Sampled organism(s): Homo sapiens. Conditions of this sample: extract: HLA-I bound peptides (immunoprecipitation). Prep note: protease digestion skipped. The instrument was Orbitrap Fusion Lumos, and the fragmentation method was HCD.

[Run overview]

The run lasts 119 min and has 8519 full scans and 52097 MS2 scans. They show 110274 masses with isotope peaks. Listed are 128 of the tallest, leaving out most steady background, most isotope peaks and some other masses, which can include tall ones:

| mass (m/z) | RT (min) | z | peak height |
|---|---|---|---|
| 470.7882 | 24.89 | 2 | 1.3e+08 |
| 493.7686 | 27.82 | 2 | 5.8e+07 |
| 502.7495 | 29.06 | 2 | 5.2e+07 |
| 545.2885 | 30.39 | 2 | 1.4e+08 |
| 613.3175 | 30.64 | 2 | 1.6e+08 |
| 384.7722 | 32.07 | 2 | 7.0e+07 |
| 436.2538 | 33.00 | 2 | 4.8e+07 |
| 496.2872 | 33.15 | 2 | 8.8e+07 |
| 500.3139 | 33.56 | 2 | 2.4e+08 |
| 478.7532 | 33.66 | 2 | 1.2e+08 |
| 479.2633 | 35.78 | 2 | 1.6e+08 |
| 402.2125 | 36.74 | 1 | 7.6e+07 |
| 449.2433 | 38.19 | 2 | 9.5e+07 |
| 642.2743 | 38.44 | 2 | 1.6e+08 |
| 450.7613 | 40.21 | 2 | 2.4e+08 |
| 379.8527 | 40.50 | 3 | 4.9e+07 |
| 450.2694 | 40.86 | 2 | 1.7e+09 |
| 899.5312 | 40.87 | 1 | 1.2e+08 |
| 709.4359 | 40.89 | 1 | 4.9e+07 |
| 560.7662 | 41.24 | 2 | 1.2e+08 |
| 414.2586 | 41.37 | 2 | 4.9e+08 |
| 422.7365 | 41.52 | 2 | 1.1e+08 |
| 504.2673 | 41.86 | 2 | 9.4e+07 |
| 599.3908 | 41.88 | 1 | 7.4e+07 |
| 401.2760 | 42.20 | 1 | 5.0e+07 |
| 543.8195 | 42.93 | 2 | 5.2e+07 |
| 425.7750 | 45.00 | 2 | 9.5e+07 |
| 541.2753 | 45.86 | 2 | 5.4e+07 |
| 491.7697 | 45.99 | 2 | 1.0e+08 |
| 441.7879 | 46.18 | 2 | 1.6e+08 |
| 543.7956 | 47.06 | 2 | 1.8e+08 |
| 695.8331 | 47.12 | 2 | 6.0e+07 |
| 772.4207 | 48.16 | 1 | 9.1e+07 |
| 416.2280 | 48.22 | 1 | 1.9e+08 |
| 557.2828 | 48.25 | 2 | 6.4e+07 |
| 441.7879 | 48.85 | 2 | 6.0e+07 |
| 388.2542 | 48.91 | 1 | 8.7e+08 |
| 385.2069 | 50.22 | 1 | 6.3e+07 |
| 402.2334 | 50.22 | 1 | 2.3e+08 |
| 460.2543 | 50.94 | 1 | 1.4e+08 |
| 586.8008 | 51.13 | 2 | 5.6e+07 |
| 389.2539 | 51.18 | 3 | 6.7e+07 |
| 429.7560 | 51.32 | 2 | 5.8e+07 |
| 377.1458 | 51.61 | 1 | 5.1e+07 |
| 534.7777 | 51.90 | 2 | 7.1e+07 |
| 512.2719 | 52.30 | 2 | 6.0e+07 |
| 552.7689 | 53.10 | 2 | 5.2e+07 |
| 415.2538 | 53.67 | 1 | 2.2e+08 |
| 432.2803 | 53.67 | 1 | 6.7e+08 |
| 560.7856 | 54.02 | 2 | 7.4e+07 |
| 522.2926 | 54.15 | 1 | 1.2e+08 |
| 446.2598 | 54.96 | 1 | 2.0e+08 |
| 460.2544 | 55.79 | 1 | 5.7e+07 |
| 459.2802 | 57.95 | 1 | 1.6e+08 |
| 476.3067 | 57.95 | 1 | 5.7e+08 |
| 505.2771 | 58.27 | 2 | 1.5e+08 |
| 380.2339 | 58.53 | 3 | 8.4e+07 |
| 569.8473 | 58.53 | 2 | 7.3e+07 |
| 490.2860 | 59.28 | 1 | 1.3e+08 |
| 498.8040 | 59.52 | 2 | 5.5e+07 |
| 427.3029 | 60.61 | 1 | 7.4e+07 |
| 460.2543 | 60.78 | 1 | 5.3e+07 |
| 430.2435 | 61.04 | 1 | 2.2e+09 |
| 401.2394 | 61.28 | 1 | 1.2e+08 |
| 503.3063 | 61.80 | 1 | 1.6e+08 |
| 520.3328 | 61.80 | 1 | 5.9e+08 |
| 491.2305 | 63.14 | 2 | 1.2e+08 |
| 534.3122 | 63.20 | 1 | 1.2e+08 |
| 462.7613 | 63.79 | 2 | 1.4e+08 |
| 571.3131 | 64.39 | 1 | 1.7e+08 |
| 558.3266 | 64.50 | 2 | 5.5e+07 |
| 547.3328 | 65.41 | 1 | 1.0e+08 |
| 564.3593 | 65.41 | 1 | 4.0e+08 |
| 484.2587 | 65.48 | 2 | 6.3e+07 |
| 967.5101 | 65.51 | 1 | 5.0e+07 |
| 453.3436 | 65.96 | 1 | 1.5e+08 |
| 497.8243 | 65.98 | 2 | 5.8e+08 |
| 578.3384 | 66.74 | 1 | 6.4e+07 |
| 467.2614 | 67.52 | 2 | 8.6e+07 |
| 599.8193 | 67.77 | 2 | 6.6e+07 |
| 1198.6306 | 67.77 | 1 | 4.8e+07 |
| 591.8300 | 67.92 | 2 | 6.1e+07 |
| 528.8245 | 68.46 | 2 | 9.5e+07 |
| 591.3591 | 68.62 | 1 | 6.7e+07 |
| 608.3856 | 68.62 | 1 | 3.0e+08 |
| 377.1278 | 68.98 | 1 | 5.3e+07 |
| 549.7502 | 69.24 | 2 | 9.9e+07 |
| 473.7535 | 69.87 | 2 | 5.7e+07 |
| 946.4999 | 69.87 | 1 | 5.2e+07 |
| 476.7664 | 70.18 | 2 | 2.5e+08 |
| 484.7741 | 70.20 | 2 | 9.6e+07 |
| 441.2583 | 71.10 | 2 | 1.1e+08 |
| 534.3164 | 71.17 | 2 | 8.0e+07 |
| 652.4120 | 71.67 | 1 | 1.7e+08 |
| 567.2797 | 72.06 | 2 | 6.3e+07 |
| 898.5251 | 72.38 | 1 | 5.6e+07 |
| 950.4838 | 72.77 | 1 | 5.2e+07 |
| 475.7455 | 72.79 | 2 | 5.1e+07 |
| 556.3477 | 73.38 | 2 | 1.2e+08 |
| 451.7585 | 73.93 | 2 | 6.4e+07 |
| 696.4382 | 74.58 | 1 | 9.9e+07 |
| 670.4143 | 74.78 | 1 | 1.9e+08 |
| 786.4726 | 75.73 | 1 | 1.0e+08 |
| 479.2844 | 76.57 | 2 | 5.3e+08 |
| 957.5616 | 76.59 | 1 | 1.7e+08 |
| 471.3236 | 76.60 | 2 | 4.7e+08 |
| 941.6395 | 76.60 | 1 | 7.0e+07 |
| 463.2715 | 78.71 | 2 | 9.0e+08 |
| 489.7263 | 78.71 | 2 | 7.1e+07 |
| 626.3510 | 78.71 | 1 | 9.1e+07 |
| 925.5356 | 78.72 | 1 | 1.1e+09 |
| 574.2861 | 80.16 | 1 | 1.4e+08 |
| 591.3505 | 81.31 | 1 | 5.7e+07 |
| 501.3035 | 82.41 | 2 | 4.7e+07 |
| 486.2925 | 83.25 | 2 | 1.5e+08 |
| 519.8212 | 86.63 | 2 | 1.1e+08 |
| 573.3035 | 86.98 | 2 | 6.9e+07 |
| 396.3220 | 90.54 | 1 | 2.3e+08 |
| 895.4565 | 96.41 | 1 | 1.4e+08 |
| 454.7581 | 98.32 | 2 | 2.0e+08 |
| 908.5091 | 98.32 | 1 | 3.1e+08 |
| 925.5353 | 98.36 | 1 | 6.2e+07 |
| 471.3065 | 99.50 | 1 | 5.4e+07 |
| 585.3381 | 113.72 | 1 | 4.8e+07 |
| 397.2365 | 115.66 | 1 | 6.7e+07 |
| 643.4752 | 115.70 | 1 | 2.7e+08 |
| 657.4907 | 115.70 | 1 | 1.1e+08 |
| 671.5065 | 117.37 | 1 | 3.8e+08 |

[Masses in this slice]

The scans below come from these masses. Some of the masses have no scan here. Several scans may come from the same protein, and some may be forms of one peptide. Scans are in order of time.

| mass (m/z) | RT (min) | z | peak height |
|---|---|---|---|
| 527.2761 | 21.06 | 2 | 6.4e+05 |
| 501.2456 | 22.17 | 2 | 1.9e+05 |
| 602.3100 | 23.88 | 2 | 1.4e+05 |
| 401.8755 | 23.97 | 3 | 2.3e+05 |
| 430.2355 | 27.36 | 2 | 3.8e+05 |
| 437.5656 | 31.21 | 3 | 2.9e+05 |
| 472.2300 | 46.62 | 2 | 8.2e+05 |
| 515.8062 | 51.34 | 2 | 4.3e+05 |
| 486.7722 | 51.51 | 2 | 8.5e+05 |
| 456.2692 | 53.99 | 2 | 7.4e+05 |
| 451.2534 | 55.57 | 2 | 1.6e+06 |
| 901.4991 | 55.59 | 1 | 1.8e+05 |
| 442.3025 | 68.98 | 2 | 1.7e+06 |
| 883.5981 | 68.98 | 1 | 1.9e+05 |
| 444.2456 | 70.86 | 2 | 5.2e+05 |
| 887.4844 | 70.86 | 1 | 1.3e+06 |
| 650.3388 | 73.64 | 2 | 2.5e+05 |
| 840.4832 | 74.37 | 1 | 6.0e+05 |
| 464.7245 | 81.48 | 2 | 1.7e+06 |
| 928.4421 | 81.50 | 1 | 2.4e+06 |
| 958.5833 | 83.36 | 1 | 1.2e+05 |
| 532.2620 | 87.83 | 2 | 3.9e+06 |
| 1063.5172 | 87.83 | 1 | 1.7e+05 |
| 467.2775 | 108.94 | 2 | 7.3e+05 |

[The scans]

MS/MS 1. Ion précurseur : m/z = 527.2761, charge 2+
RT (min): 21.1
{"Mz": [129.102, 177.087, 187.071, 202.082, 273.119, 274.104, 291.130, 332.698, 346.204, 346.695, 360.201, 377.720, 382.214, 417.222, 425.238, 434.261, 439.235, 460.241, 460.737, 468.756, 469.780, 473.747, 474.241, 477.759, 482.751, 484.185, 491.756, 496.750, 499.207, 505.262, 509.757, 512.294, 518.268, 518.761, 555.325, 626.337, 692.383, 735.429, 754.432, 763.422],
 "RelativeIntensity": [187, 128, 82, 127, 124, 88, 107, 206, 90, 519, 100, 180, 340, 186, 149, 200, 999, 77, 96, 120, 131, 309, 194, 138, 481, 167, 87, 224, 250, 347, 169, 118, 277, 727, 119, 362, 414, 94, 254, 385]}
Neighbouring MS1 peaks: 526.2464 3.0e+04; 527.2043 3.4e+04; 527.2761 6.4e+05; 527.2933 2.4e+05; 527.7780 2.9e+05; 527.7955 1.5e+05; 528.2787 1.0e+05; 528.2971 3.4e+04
What it could be: {"TPRLSHANSA": 0.99}
Protein: AP-1 complex subunit beta-1 (AP1B1, Q10567) (or a close relative)
Fragment ions:
* 177.087 = y_2
* 202.082 = int(NS)
* 273.119 = y_3-H2O
* 274.104 = y_3-NH3
* 291.130 = y_3
* 346.695 = b_6 2+
* 382.214 = b_7 2+
* 439.235 = b_8 2+
* 473.747 = b_9-H2O 2+
* 474.241 = b_9-NH3 2+
* 482.751 = b_9 2+
* 518.268 = parent-H2O 2+
* 518.761 = parent-NH3 2+
* 555.325 = b_5
* 692.383 = b_6
* 735.429 = a_7
* 763.422 = b_7

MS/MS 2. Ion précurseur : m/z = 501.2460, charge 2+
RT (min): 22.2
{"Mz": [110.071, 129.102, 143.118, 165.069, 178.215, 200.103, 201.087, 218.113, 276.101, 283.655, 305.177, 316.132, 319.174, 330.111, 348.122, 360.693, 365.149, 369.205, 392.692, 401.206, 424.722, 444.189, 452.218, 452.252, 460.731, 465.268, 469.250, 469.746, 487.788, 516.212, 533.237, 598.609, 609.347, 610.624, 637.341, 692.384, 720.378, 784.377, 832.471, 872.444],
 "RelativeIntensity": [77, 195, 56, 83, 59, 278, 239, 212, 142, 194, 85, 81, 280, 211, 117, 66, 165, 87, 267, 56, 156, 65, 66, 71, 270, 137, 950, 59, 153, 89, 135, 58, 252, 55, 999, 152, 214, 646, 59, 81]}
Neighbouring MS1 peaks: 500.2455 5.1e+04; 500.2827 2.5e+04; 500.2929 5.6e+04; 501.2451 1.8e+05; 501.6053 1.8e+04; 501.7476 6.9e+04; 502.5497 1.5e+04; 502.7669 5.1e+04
What it could be: {"RPTNPAM[+15.9949]QA": 0.98}
Protein: Serine/threonine-protein kinase SIK2 (SIK2, Q9H0K1)
Fragment ions:
* 200.103 = y_2-H2O
* 201.087 = y_2-NH3
* 218.113 = y_2
* 276.101 = int(M[+15.9949]Q)
* 283.655 = b_5 2+
* 316.132 = int(PAM[+15.9949])
* 319.174 = b_6 2+
* 348.122 = y_3-NH3
* 365.149 = y_3
* 392.692 = b_7 2+
* 444.189 = int(PAM[+15.9949]Q)
* 469.250 = b_4
* 516.212 = y_5-NH3
* 533.237 = y_5
* 609.347 = a_6
* 637.341 = b_6
* 720.378 = b_7-CH4SO
* 784.377 = b_7

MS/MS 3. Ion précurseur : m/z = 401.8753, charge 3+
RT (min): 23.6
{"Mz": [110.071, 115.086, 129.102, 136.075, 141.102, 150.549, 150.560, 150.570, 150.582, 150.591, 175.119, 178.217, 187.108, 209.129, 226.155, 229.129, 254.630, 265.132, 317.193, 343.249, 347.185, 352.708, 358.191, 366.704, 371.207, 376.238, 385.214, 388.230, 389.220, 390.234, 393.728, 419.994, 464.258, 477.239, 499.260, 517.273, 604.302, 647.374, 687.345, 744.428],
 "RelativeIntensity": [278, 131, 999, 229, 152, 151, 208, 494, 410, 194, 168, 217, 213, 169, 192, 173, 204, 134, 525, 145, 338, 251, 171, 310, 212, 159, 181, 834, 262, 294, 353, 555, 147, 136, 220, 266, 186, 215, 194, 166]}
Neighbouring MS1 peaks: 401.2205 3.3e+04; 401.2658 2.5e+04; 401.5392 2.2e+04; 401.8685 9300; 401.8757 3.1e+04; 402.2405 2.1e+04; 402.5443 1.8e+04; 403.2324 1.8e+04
What it could be: {"KPYPNSEAARA": 0.99}
Protein: Cytochrome c1, heme protein, mitochondrial (CYC1, P08574)
Fragment ions:
* 136.075 = imm Y
* 209.129 = b_2-NH3
* 226.155 = b_2
* 229.129 = y_2-NH3
* 317.193 = y_3
* 371.207 = b_3-H2O
* 388.230 = y_4
* 389.220 = b_3
* 499.260 = y_5-H2O
* 517.273 = y_5
* 604.302 = y_6
* 687.345 = b_6

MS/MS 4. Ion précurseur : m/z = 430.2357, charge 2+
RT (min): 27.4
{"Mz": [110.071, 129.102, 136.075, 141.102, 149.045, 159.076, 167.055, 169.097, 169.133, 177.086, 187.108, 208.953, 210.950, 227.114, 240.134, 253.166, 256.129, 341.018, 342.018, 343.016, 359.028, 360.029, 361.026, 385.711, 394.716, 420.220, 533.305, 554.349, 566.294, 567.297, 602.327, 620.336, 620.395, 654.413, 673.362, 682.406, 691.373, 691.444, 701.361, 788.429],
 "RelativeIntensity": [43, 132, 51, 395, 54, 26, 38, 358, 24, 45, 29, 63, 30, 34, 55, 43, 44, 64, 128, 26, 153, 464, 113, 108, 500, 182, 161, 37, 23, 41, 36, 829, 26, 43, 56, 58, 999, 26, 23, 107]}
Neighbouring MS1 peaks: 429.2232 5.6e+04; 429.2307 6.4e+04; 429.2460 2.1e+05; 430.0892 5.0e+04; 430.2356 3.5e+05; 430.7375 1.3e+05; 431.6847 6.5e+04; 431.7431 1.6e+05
What it could be: {"APASLSRSA": 0.99}
Protein: Nuclear pore complex protein Nup214 (NUP214, P35658)
Fragment ions:
* 141.102 = a_2
* 159.076 = y_2-H2O
* 169.097 = b_2
* 177.086 = y_2
* 240.134 = b_3
* 256.129 = int(PAS)
* 385.711 = b_8 2+
* 394.716 = y_8 2+
* 420.220 = y_4
* 533.305 = y_5
* 602.327 = y_6-H2O
* 620.336 = y_6
* 673.362 = y_7-H2O
* 691.373 = y_7
* 788.429 = y_8

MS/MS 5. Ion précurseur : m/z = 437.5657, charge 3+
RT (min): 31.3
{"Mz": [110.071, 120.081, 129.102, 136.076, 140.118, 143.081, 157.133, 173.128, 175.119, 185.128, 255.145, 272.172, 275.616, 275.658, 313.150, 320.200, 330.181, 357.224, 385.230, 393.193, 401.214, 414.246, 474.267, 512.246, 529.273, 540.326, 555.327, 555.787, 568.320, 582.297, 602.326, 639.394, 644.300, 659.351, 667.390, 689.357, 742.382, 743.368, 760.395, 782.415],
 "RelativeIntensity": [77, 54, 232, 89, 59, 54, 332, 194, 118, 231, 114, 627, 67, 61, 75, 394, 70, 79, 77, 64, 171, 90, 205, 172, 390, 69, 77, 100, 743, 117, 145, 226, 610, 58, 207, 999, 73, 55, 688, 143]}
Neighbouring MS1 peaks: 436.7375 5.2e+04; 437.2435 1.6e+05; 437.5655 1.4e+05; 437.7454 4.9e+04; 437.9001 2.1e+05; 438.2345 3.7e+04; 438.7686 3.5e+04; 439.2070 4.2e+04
What it could be: {"SIRGPGVDQEPR": 0.99}
Protein: Desmocollin-2 (DSC2, Q02487)
Fragment ions:
* 173.128 = a_2
* 175.119 = y_1
* 255.145 = y_2-NH3
* 272.172 = y_2
* 275.658 = b_6-H2O 2+
* 357.224 = b_3
* 401.214 = y_3
* 414.246 = b_4
* 512.246 = y_4-NH3
* 529.273 = y_4
* 540.326 = a_6
* 555.787 = y_10 2+
* 568.320 = b_6
* 639.394 = a_7
* 644.300 = y_5
* 667.390 = b_7
* 743.368 = y_6
* 782.415 = b_8

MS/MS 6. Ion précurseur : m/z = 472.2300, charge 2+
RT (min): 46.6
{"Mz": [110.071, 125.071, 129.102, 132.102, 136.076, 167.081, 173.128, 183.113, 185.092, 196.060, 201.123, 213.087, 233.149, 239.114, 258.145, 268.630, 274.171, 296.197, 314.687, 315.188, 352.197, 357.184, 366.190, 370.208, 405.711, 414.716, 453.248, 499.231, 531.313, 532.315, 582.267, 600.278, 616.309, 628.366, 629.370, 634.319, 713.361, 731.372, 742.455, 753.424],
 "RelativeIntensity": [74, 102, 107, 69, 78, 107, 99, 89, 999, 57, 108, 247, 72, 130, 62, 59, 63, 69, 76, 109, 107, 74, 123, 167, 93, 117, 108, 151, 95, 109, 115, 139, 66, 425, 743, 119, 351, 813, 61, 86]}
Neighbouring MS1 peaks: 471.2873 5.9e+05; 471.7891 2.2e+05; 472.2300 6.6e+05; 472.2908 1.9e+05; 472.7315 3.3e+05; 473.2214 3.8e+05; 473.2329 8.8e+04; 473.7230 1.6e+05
What it could be: {"DPPYTHTI": 0.95}
Protein: Epidermal growth factor receptor kinase substrate 8 (EPS8, Q12929)
Fragment ions:
* 110.071 = imm H
* 132.102 = y_1
* 136.076 = imm Y
* 185.092 = a_2
* 213.087 = b_2
* 233.149 = y_2
* 239.114 = int(TH)
* 352.197 = y_3-H2O
* 357.184 = y_6-H2O 2+
* 366.190 = y_6 2+
* 370.208 = y_3
* 405.711 = y_7-H2O 2+
* 414.716 = y_7 2+
* 453.248 = y_4-H2O
* 499.231 = int(PYTH)
* 600.278 = int(PYTHT)
* 616.309 = y_5-H2O
* 634.319 = y_5
* 713.361 = y_6-H2O
* 731.372 = y_6

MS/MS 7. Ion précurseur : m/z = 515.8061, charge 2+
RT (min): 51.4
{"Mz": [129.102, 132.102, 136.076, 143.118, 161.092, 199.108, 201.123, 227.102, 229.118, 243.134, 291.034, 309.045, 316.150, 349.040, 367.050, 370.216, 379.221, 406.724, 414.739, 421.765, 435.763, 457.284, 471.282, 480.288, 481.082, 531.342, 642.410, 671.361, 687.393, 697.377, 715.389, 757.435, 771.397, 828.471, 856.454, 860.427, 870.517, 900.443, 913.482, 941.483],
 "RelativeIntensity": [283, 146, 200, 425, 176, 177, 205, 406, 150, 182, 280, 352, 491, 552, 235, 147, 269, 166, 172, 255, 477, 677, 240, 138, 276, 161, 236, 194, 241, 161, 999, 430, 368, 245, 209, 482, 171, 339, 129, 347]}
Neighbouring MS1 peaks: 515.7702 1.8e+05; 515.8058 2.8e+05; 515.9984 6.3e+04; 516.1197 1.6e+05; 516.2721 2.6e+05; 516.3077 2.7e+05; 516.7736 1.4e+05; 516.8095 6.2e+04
What it could be: {"RPLFKDLAA": 0.98}
Protein: Leukotriene A-4 hydrolase (LTA4H, P09960)
Fragment ions:
* 161.092 = y_2
* 370.216 = b_6-H2O 2+
* 379.221 = b_6 2+
* 435.763 = b_7 2+
* 471.282 = b_8 2+
* 642.410 = b_5
* 757.435 = b_6
* 870.517 = b_7
Looks chimeric with: GLWRTTPEA (2+, m/z 515.77): y_3 316.150, b_6 715.389, y_7 860.427, b_8 941.483

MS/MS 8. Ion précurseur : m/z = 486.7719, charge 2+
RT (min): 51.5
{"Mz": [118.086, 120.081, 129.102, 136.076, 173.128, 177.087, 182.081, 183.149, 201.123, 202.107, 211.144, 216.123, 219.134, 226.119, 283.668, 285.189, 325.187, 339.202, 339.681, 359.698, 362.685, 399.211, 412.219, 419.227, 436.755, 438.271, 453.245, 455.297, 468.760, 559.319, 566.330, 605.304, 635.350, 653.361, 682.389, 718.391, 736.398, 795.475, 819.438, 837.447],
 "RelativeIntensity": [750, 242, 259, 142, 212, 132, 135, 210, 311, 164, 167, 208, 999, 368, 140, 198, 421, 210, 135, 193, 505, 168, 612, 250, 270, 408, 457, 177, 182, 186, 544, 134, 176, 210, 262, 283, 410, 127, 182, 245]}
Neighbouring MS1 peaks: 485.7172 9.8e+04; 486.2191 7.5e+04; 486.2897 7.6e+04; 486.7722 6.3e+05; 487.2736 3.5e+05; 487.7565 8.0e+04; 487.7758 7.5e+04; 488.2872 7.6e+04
What it could be: {"LPQVQSTTV": 0.95}
Protein: RNA-binding protein 4B (RBM4B, Q9BQ04)
Fragment ions:
* 118.086 = y_1
* 183.149 = a_2
* 201.123 = y_2-H2O
* 211.144 = b_2
* 219.134 = y_2
* 226.119 = int(PQ)
* 325.187 = int(PQV)
* 339.202 = b_3
* 438.271 = b_4
* 453.245 = int(PQVQ)
* 566.330 = b_5
* 635.350 = b_6-H2O
* 653.361 = b_6
* 736.398 = b_7-H2O
* 837.447 = b_8-H2O

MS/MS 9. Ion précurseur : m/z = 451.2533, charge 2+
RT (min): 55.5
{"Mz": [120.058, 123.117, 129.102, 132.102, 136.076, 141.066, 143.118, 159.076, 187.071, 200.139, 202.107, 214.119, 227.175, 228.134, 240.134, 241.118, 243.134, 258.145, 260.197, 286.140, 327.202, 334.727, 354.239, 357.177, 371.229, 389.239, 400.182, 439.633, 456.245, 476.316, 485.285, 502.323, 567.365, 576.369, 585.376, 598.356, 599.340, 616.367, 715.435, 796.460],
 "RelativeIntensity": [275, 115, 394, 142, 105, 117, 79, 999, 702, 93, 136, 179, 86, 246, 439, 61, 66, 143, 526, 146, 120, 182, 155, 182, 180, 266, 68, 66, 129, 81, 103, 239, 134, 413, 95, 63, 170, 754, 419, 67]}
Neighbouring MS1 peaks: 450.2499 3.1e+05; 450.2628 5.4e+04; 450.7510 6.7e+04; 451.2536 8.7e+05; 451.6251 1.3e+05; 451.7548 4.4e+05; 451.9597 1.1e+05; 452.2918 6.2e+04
What it could be: {"DAVNLEKI": 0.99}
Protein: Serine/threonine-protein kinase SIK2 (SIK2, Q9H0K1)
Fragment ions:
* 132.102 = y_1
* 159.076 = a_2
* 187.071 = b_2
* 200.139 = int(NL-CO)
* 214.119 = int(VN)
* 228.134 = int(NL)
* 243.134 = int(LE)
* 258.145 = a_3
* 260.197 = y_2
* 286.140 = b_3
* 327.202 = int(VNL)
* 357.177 = int(NLE)
* 371.229 = y_3-H2O
* 389.239 = y_3
* 400.182 = b_4
* 456.245 = int(VNLE)
* 502.323 = y_4
* 598.356 = y_5-H2O
* 599.340 = y_5-NH3
* 616.367 = y_5
* 715.435 = y_6

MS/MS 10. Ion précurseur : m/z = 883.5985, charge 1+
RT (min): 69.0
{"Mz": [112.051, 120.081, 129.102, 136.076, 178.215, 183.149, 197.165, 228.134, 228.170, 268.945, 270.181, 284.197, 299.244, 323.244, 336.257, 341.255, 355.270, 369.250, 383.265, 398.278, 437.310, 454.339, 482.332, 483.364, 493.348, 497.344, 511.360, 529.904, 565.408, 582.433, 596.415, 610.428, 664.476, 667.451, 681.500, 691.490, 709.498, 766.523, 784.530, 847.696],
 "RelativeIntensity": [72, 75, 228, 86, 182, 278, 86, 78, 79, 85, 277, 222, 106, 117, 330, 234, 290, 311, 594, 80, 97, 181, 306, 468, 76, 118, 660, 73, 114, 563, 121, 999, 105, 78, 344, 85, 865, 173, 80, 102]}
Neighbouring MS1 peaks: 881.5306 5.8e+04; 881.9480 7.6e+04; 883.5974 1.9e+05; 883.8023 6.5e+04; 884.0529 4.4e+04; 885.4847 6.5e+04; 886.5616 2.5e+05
What it could be: {"KVLGIVVGV": 0.99}
Protein: CCR4-NOT transcription complex subunit 1 (CNOT1, A5YKK6)
Fragment ions:
* 228.170 = b_2
* 270.181 = int(VLG)
* 284.197 = int(LGI)
* 341.255 = b_3
* 369.250 = int(GIVV)
* 383.265 = int(VLGI)
* 398.278 = b_4
* 483.364 = a_5
* 493.348 = b_5-H2O
* 511.360 = b_5
* 582.433 = a_6
* 610.428 = b_6
* 681.500 = a_7
* 691.490 = b_7-H2O
* 709.498 = b_7
* 766.523 = b_8

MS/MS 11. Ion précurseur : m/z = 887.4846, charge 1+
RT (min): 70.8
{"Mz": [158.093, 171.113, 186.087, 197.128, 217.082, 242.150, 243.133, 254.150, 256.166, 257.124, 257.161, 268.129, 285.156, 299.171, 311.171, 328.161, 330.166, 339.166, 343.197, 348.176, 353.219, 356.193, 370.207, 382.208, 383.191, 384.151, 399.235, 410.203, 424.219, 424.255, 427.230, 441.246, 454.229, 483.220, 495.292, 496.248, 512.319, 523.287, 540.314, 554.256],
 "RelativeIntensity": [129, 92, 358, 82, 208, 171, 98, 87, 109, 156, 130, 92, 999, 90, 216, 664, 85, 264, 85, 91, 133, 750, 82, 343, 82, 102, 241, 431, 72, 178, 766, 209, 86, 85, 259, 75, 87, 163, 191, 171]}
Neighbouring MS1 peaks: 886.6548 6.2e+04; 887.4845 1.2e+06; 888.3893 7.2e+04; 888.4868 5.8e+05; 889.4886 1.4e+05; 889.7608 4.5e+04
What it could be: {"NAVAALSEI": 0.99}
Protein: AP-1 complex subunit beta-1 (AP1B1, Q10567) (or a close relative)
Fragment ions:
* 158.093 = a_2
* 171.113 = int(AV)
* 186.087 = b_2
* 217.082 = int(SE)
* 242.150 = int(AVA)
* 243.133 = y_2-H2O
* 256.166 = int(AAL)
* 257.161 = a_3
* 285.156 = b_3
* 330.166 = y_3-H2O
* 339.166 = b_4-NH3
* 343.197 = int(AALS)
* 348.176 = y_3
* 356.193 = b_4
* 399.235 = a_5
* 410.203 = b_5-NH3
* 427.230 = b_5
* 512.319 = a_6
* 523.287 = b_6-NH3
* 540.314 = b_6

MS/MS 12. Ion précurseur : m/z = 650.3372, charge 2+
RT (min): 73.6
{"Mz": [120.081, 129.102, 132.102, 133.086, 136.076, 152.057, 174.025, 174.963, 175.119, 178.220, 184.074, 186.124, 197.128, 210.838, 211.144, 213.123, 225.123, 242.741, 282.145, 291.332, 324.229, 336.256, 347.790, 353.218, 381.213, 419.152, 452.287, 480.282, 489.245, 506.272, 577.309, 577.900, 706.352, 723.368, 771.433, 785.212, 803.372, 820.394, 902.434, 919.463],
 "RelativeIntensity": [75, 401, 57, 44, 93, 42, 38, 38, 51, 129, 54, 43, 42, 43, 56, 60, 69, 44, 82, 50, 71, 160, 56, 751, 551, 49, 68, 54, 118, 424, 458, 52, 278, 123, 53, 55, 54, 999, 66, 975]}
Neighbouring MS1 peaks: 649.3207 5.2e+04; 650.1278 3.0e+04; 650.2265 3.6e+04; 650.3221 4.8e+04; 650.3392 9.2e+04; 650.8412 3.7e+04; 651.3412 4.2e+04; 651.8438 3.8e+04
What it could be: {"[-17.0265]-QIGVVNEAPFSR": 0.99}
Protein: Desmocollin-2 (DSC2, Q02487)
Fragment ions:
* 120.081 = imm F
* 175.119 = y_1
* 197.128 = a_2
* 225.123 = b_2
* 282.145 = b_3
* 353.218 = a_4
* 381.213 = b_4
* 452.287 = a_5
* 480.282 = b_5
* 489.245 = y_4-NH3
* 506.272 = y_4
* 577.309 = y_5
* 706.352 = y_6
* 723.368 = b_7
* 803.372 = y_7-NH3
* 820.394 = y_7
* 902.434 = y_8-NH3
* 919.463 = y_8

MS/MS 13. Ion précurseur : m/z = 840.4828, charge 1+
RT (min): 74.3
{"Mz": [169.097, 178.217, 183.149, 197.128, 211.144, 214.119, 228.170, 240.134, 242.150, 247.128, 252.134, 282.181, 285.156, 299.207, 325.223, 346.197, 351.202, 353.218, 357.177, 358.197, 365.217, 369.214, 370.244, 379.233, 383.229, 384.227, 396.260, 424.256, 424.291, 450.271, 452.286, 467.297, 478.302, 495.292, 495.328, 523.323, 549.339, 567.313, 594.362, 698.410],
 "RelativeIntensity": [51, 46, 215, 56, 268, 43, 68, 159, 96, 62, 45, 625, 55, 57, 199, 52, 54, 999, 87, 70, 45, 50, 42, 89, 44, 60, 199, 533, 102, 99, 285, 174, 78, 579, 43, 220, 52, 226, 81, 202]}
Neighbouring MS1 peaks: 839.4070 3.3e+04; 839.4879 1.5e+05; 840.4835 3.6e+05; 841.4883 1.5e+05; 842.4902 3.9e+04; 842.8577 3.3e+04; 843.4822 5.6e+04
What it could be: {"AAPLAAVDL": 0.99}
Protein: Atrial natriuretic peptide receptor 1 (NPR1, P16066)
Fragment ions:
* 169.097 = int(AP)
* 183.149 = int(PL-CO)
* 211.144 = int(PL)
* 240.134 = b_3
* 242.150 = int(AAV)
* 247.128 = y_2
* 282.181 = int(APL)
* 325.223 = a_4
* 346.197 = y_3
* 353.218 = b_4
* 357.177 = int(AAVD)
* 396.260 = a_5
* 424.256 = b_5
* 452.286 = int(PLAAV)
* 467.297 = a_6
* 495.292 = b_6
* 567.313 = int(PLAAVD)
* 594.362 = b_7
* 698.410 = y_7

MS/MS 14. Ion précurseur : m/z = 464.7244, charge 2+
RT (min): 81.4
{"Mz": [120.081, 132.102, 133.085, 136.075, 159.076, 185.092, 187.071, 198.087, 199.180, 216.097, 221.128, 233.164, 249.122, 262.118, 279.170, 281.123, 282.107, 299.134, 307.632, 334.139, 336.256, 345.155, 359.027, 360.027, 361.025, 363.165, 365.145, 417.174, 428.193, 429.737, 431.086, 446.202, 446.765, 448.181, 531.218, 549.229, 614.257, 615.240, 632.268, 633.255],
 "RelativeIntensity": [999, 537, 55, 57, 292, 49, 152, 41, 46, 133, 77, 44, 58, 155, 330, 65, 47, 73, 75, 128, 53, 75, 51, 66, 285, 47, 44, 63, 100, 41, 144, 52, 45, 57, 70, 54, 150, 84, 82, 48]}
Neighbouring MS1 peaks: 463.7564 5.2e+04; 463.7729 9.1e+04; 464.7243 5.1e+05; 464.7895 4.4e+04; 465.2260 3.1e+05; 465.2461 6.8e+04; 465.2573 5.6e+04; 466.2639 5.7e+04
What it could be: {"DAFNTTFI": 0.95}
Protein: Ras-related protein Rab-10 (RAB10, P61026) (or a close relative)
Fragment ions:
* 120.081 = imm F
* 132.102 = y_1
* 159.076 = a_2
* 187.071 = b_2
* 198.087 = int(NT-H2O)
* 216.097 = int(NT)
* 221.128 = int(TF-CO)
* 249.122 = int(TF)
* 262.118 = int(FN)
* 279.170 = y_2
* 334.139 = b_3
* 345.155 = int(FNT-H2O)
* 363.165 = int(FNT)
* 448.181 = b_4
* 531.218 = b_5-H2O
* 549.229 = b_5
* 632.268 = b_6-H2O
* 633.255 = b_6-NH3

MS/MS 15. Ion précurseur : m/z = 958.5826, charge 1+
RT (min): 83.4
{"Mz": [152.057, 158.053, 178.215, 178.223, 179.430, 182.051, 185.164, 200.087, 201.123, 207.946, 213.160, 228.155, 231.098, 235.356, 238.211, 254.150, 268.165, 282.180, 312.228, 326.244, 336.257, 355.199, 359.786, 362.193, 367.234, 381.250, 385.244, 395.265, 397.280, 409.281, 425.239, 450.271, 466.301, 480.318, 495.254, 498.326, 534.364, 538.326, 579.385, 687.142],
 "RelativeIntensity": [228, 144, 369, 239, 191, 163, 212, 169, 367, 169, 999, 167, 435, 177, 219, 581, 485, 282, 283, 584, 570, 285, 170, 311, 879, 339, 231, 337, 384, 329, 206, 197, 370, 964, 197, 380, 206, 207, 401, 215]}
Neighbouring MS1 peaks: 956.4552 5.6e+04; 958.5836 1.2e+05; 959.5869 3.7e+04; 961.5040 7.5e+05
What it could be: {"VLLATVTEL": 0.99}
Protein: Solute carrier family 35 member E1 (SLC35E1, Q96K37)
Fragment ions:
* 185.164 = a_2
* 213.160 = b_2
* 326.244 = b_3
* 362.193 = y_3
* 385.244 = int(LATV)
* 397.280 = b_4
* 480.318 = b_5-H2O
* 498.326 = b_5
* 579.385 = b_6-H2O

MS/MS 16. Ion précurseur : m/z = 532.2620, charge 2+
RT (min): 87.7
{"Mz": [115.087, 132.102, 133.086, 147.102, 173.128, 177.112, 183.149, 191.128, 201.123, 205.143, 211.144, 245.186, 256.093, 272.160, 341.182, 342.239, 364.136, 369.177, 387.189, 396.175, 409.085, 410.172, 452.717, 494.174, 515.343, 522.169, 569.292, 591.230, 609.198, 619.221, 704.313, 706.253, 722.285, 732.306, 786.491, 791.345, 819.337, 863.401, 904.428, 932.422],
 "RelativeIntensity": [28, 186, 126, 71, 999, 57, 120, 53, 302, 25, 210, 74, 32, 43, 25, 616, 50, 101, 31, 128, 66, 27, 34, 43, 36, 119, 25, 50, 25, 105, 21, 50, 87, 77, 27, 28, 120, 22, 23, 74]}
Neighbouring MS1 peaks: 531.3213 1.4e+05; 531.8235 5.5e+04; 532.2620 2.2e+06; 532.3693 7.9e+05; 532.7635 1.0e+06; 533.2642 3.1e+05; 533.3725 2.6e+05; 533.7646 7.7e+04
What it could be: {"SISCCIDPLI": 0.99}
Protein: Proteinase-activated receptor 1 (F2R, P25116)
Fragment ions:
* 132.102 = y_1
* 173.128 = a_2
* 183.149 = int(PL-CO)
* 201.123 = b_2
* 211.144 = int(PL)
* 245.186 = y_2
* 342.239 = y_3
* 494.174 = b_5
* 722.285 = b_7
* 791.345 = a_8
* 819.337 = b_8
* 863.401 = y_8
* 904.428 = a_9
* 932.422 = b_9

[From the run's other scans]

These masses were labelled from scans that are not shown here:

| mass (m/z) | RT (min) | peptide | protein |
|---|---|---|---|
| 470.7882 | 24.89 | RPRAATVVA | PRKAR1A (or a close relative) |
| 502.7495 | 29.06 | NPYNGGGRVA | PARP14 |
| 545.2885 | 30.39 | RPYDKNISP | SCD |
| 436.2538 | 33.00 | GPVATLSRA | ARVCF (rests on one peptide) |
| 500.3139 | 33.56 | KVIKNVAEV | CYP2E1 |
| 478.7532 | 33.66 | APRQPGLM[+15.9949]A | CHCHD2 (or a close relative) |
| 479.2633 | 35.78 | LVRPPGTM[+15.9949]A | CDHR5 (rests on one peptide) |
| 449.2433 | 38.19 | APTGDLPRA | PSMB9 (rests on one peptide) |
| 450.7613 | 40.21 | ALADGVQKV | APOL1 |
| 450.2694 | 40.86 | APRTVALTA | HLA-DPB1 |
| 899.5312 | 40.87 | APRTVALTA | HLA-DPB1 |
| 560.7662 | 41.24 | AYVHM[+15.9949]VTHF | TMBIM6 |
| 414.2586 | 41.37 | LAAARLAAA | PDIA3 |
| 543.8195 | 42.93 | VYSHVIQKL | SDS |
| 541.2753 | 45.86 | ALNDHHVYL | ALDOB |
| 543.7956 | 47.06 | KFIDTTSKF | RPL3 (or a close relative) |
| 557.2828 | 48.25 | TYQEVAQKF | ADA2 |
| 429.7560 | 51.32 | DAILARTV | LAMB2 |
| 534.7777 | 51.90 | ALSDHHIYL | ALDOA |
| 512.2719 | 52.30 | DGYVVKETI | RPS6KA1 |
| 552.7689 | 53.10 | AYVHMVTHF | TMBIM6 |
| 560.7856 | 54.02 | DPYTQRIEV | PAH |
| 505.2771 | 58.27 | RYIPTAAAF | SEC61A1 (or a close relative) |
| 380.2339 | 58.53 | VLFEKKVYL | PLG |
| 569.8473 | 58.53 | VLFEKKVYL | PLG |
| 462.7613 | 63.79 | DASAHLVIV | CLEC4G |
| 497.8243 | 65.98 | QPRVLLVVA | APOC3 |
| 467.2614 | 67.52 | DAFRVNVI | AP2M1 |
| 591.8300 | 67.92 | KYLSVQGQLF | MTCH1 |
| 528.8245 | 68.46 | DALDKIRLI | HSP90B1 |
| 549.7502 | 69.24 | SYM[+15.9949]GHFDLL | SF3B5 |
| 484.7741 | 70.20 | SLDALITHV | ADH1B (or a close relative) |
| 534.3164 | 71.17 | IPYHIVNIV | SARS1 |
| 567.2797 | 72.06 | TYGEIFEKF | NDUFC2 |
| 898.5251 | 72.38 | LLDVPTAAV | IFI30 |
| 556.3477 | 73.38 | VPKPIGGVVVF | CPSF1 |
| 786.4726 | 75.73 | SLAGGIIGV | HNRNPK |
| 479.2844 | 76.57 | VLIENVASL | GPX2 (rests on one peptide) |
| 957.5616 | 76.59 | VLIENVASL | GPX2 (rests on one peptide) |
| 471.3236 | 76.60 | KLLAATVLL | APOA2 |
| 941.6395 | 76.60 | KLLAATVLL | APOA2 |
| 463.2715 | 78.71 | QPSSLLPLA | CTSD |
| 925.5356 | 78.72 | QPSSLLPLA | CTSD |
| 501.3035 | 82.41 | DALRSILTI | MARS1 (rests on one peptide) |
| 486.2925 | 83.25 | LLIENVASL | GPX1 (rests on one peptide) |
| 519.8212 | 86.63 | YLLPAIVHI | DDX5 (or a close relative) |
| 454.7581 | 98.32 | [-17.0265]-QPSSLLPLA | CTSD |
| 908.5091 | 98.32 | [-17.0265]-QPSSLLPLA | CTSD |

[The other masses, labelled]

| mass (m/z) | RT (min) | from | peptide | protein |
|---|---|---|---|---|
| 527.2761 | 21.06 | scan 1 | TPRLSHANSA | AP1B1 (or a close relative) |
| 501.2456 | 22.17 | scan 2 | RPTNPAM[+15.9949]QA | SIK2 |
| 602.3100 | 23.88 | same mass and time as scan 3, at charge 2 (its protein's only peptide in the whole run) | KPYPNSEAARA | CYC1 (rests on one peptide) |
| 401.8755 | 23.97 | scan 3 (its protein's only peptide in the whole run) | KPYPNSEAARA | CYC1 (rests on one peptide) |
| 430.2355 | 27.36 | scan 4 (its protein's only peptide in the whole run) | APASLSRSA | NUP214 (rests on one peptide) |
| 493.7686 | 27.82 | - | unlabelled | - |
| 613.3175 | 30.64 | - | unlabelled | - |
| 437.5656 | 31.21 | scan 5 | SIRGPGVDQEPR | DSC2 |
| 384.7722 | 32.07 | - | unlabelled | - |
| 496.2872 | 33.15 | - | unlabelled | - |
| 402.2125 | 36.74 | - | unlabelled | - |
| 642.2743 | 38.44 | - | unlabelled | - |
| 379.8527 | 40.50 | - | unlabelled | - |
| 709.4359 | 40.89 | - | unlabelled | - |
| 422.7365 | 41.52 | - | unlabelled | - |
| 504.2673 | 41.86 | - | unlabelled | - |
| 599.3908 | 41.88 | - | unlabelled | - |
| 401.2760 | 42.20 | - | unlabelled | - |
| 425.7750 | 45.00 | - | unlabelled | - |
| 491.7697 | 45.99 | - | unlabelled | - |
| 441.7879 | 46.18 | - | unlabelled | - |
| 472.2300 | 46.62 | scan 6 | DPPYTHTI | EPS8 |
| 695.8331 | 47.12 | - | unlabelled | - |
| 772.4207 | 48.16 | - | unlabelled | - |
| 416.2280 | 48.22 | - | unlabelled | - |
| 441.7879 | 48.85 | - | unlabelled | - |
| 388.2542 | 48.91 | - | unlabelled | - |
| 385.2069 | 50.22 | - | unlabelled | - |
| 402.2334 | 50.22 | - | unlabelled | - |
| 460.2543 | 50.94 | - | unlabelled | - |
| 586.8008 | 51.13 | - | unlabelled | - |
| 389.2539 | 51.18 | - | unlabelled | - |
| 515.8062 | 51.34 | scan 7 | RPLFKDLAA | LTA4H |
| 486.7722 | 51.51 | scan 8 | LPQVQSTTV | RBM4B |
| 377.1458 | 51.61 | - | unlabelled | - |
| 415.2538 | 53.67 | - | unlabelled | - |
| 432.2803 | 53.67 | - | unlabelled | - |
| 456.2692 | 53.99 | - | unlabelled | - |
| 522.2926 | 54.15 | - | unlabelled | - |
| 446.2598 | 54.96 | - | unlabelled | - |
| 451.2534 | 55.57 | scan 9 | DAVNLEKI | SIK2 |
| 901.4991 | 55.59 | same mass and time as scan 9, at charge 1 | DAVNLEKI | SIK2 |
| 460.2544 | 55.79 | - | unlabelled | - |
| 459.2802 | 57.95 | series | probably a PEG-type polymer or detergent, in a series 44.026 Da apart in neutral mass | - |
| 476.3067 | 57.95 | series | probably a PEG-type polymer or detergent, in a series 44.026 Da apart in neutral mass | - |
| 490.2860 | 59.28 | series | probably a PEG-type polymer or detergent, in a series 44.026 Da apart in neutral mass | - |
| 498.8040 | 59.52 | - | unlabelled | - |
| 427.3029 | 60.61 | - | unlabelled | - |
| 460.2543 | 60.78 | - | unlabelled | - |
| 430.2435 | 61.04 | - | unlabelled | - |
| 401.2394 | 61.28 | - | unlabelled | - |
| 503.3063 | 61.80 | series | probably a PEG-type polymer or detergent, in a series 44.026 Da apart in neutral mass | - |
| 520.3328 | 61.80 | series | probably a PEG-type polymer or detergent, in a series 44.026 Da apart in neutral mass | - |
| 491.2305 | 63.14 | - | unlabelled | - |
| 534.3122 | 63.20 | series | probably a PEG-type polymer or detergent, in a series 44.026 Da apart in neutral mass | - |
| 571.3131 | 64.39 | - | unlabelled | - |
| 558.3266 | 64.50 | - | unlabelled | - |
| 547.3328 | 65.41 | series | probably a PEG-type polymer or detergent, in a series 44.026 Da apart in neutral mass | - |
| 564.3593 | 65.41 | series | probably a PEG-type polymer or detergent, in a series 44.026 Da apart in neutral mass | - |
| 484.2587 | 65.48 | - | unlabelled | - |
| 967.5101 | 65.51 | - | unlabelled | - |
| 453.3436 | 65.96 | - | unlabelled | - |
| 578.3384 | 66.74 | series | probably a PEG-type polymer or detergent, in a series 44.026 Da apart in neutral mass | - |
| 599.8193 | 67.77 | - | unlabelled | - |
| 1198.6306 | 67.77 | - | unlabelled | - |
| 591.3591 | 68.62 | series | probably a PEG-type polymer or detergent, in a series 44.026 Da apart in neutral mass | - |
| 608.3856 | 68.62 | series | probably a PEG-type polymer or detergent, in a series 44.026 Da apart in neutral mass | - |
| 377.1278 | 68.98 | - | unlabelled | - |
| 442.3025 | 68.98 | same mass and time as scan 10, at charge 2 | KVLGIVVGV | CNOT1 |
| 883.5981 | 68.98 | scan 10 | KVLGIVVGV | CNOT1 |
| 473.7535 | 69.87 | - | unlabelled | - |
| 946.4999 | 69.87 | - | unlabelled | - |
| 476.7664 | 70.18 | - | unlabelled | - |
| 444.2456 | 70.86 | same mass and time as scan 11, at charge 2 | NAVAALSEI | AP1B1 (or a close relative) |
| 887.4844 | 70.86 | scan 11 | NAVAALSEI | AP1B1 (or a close relative) |
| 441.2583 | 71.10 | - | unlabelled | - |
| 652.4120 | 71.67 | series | probably a PEG-type polymer or detergent, in a series 44.026 Da apart in neutral mass | - |
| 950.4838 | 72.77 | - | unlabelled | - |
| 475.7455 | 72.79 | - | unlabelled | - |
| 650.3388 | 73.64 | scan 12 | [-17.0265]-QIGVVNEAPFSR | DSC2 |
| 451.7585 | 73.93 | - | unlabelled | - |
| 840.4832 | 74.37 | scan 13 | AAPLAAVDL | NPR1 |
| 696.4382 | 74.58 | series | probably a PEG-type polymer or detergent, in a series 44.026 Da apart in neutral mass | - |
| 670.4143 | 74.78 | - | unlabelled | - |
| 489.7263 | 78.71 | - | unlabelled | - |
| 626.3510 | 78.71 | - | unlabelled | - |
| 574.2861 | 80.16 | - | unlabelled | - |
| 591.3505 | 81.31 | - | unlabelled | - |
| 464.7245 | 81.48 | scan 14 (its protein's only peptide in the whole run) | DAFNTTFI | RAB10 (or a close relative) (rests on one peptide) |
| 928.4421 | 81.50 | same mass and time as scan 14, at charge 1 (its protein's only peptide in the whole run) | DAFNTTFI | RAB10 (or a close relative) (rests on one peptide) |
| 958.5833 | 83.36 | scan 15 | VLLATVTEL | SLC35E1 |
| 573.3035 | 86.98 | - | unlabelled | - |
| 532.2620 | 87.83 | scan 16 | SISCCIDPLI | F2R |
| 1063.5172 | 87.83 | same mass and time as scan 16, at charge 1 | SISCCIDPLI | F2R |
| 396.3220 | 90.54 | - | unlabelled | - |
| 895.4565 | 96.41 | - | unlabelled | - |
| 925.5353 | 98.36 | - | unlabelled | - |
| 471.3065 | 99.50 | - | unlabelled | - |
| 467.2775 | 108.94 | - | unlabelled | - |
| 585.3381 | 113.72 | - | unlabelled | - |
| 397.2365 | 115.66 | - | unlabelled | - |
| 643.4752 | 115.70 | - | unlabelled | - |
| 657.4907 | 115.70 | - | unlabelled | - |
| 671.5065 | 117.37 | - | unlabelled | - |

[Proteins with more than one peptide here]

- Scans 1 and 11: 2 peptides of AP-1 complex subunit beta-1 (AP1B1, Q10567). These scans cover residues 179-187 and 245-254 of its 949 residues. Each could also come from a close relative.
- Scans 2 and 9: 2 peptides of Serine/threonine-protein kinase SIK2 (SIK2, Q9H0K1). These scans cover residues 57-64 and 556-564 of its 926 residues.
- Scans 5 and 12: 2 peptides of Desmocollin-2 (DSC2, Q02487). These scans cover residues 172-183 and 434-445 of its 901 residues.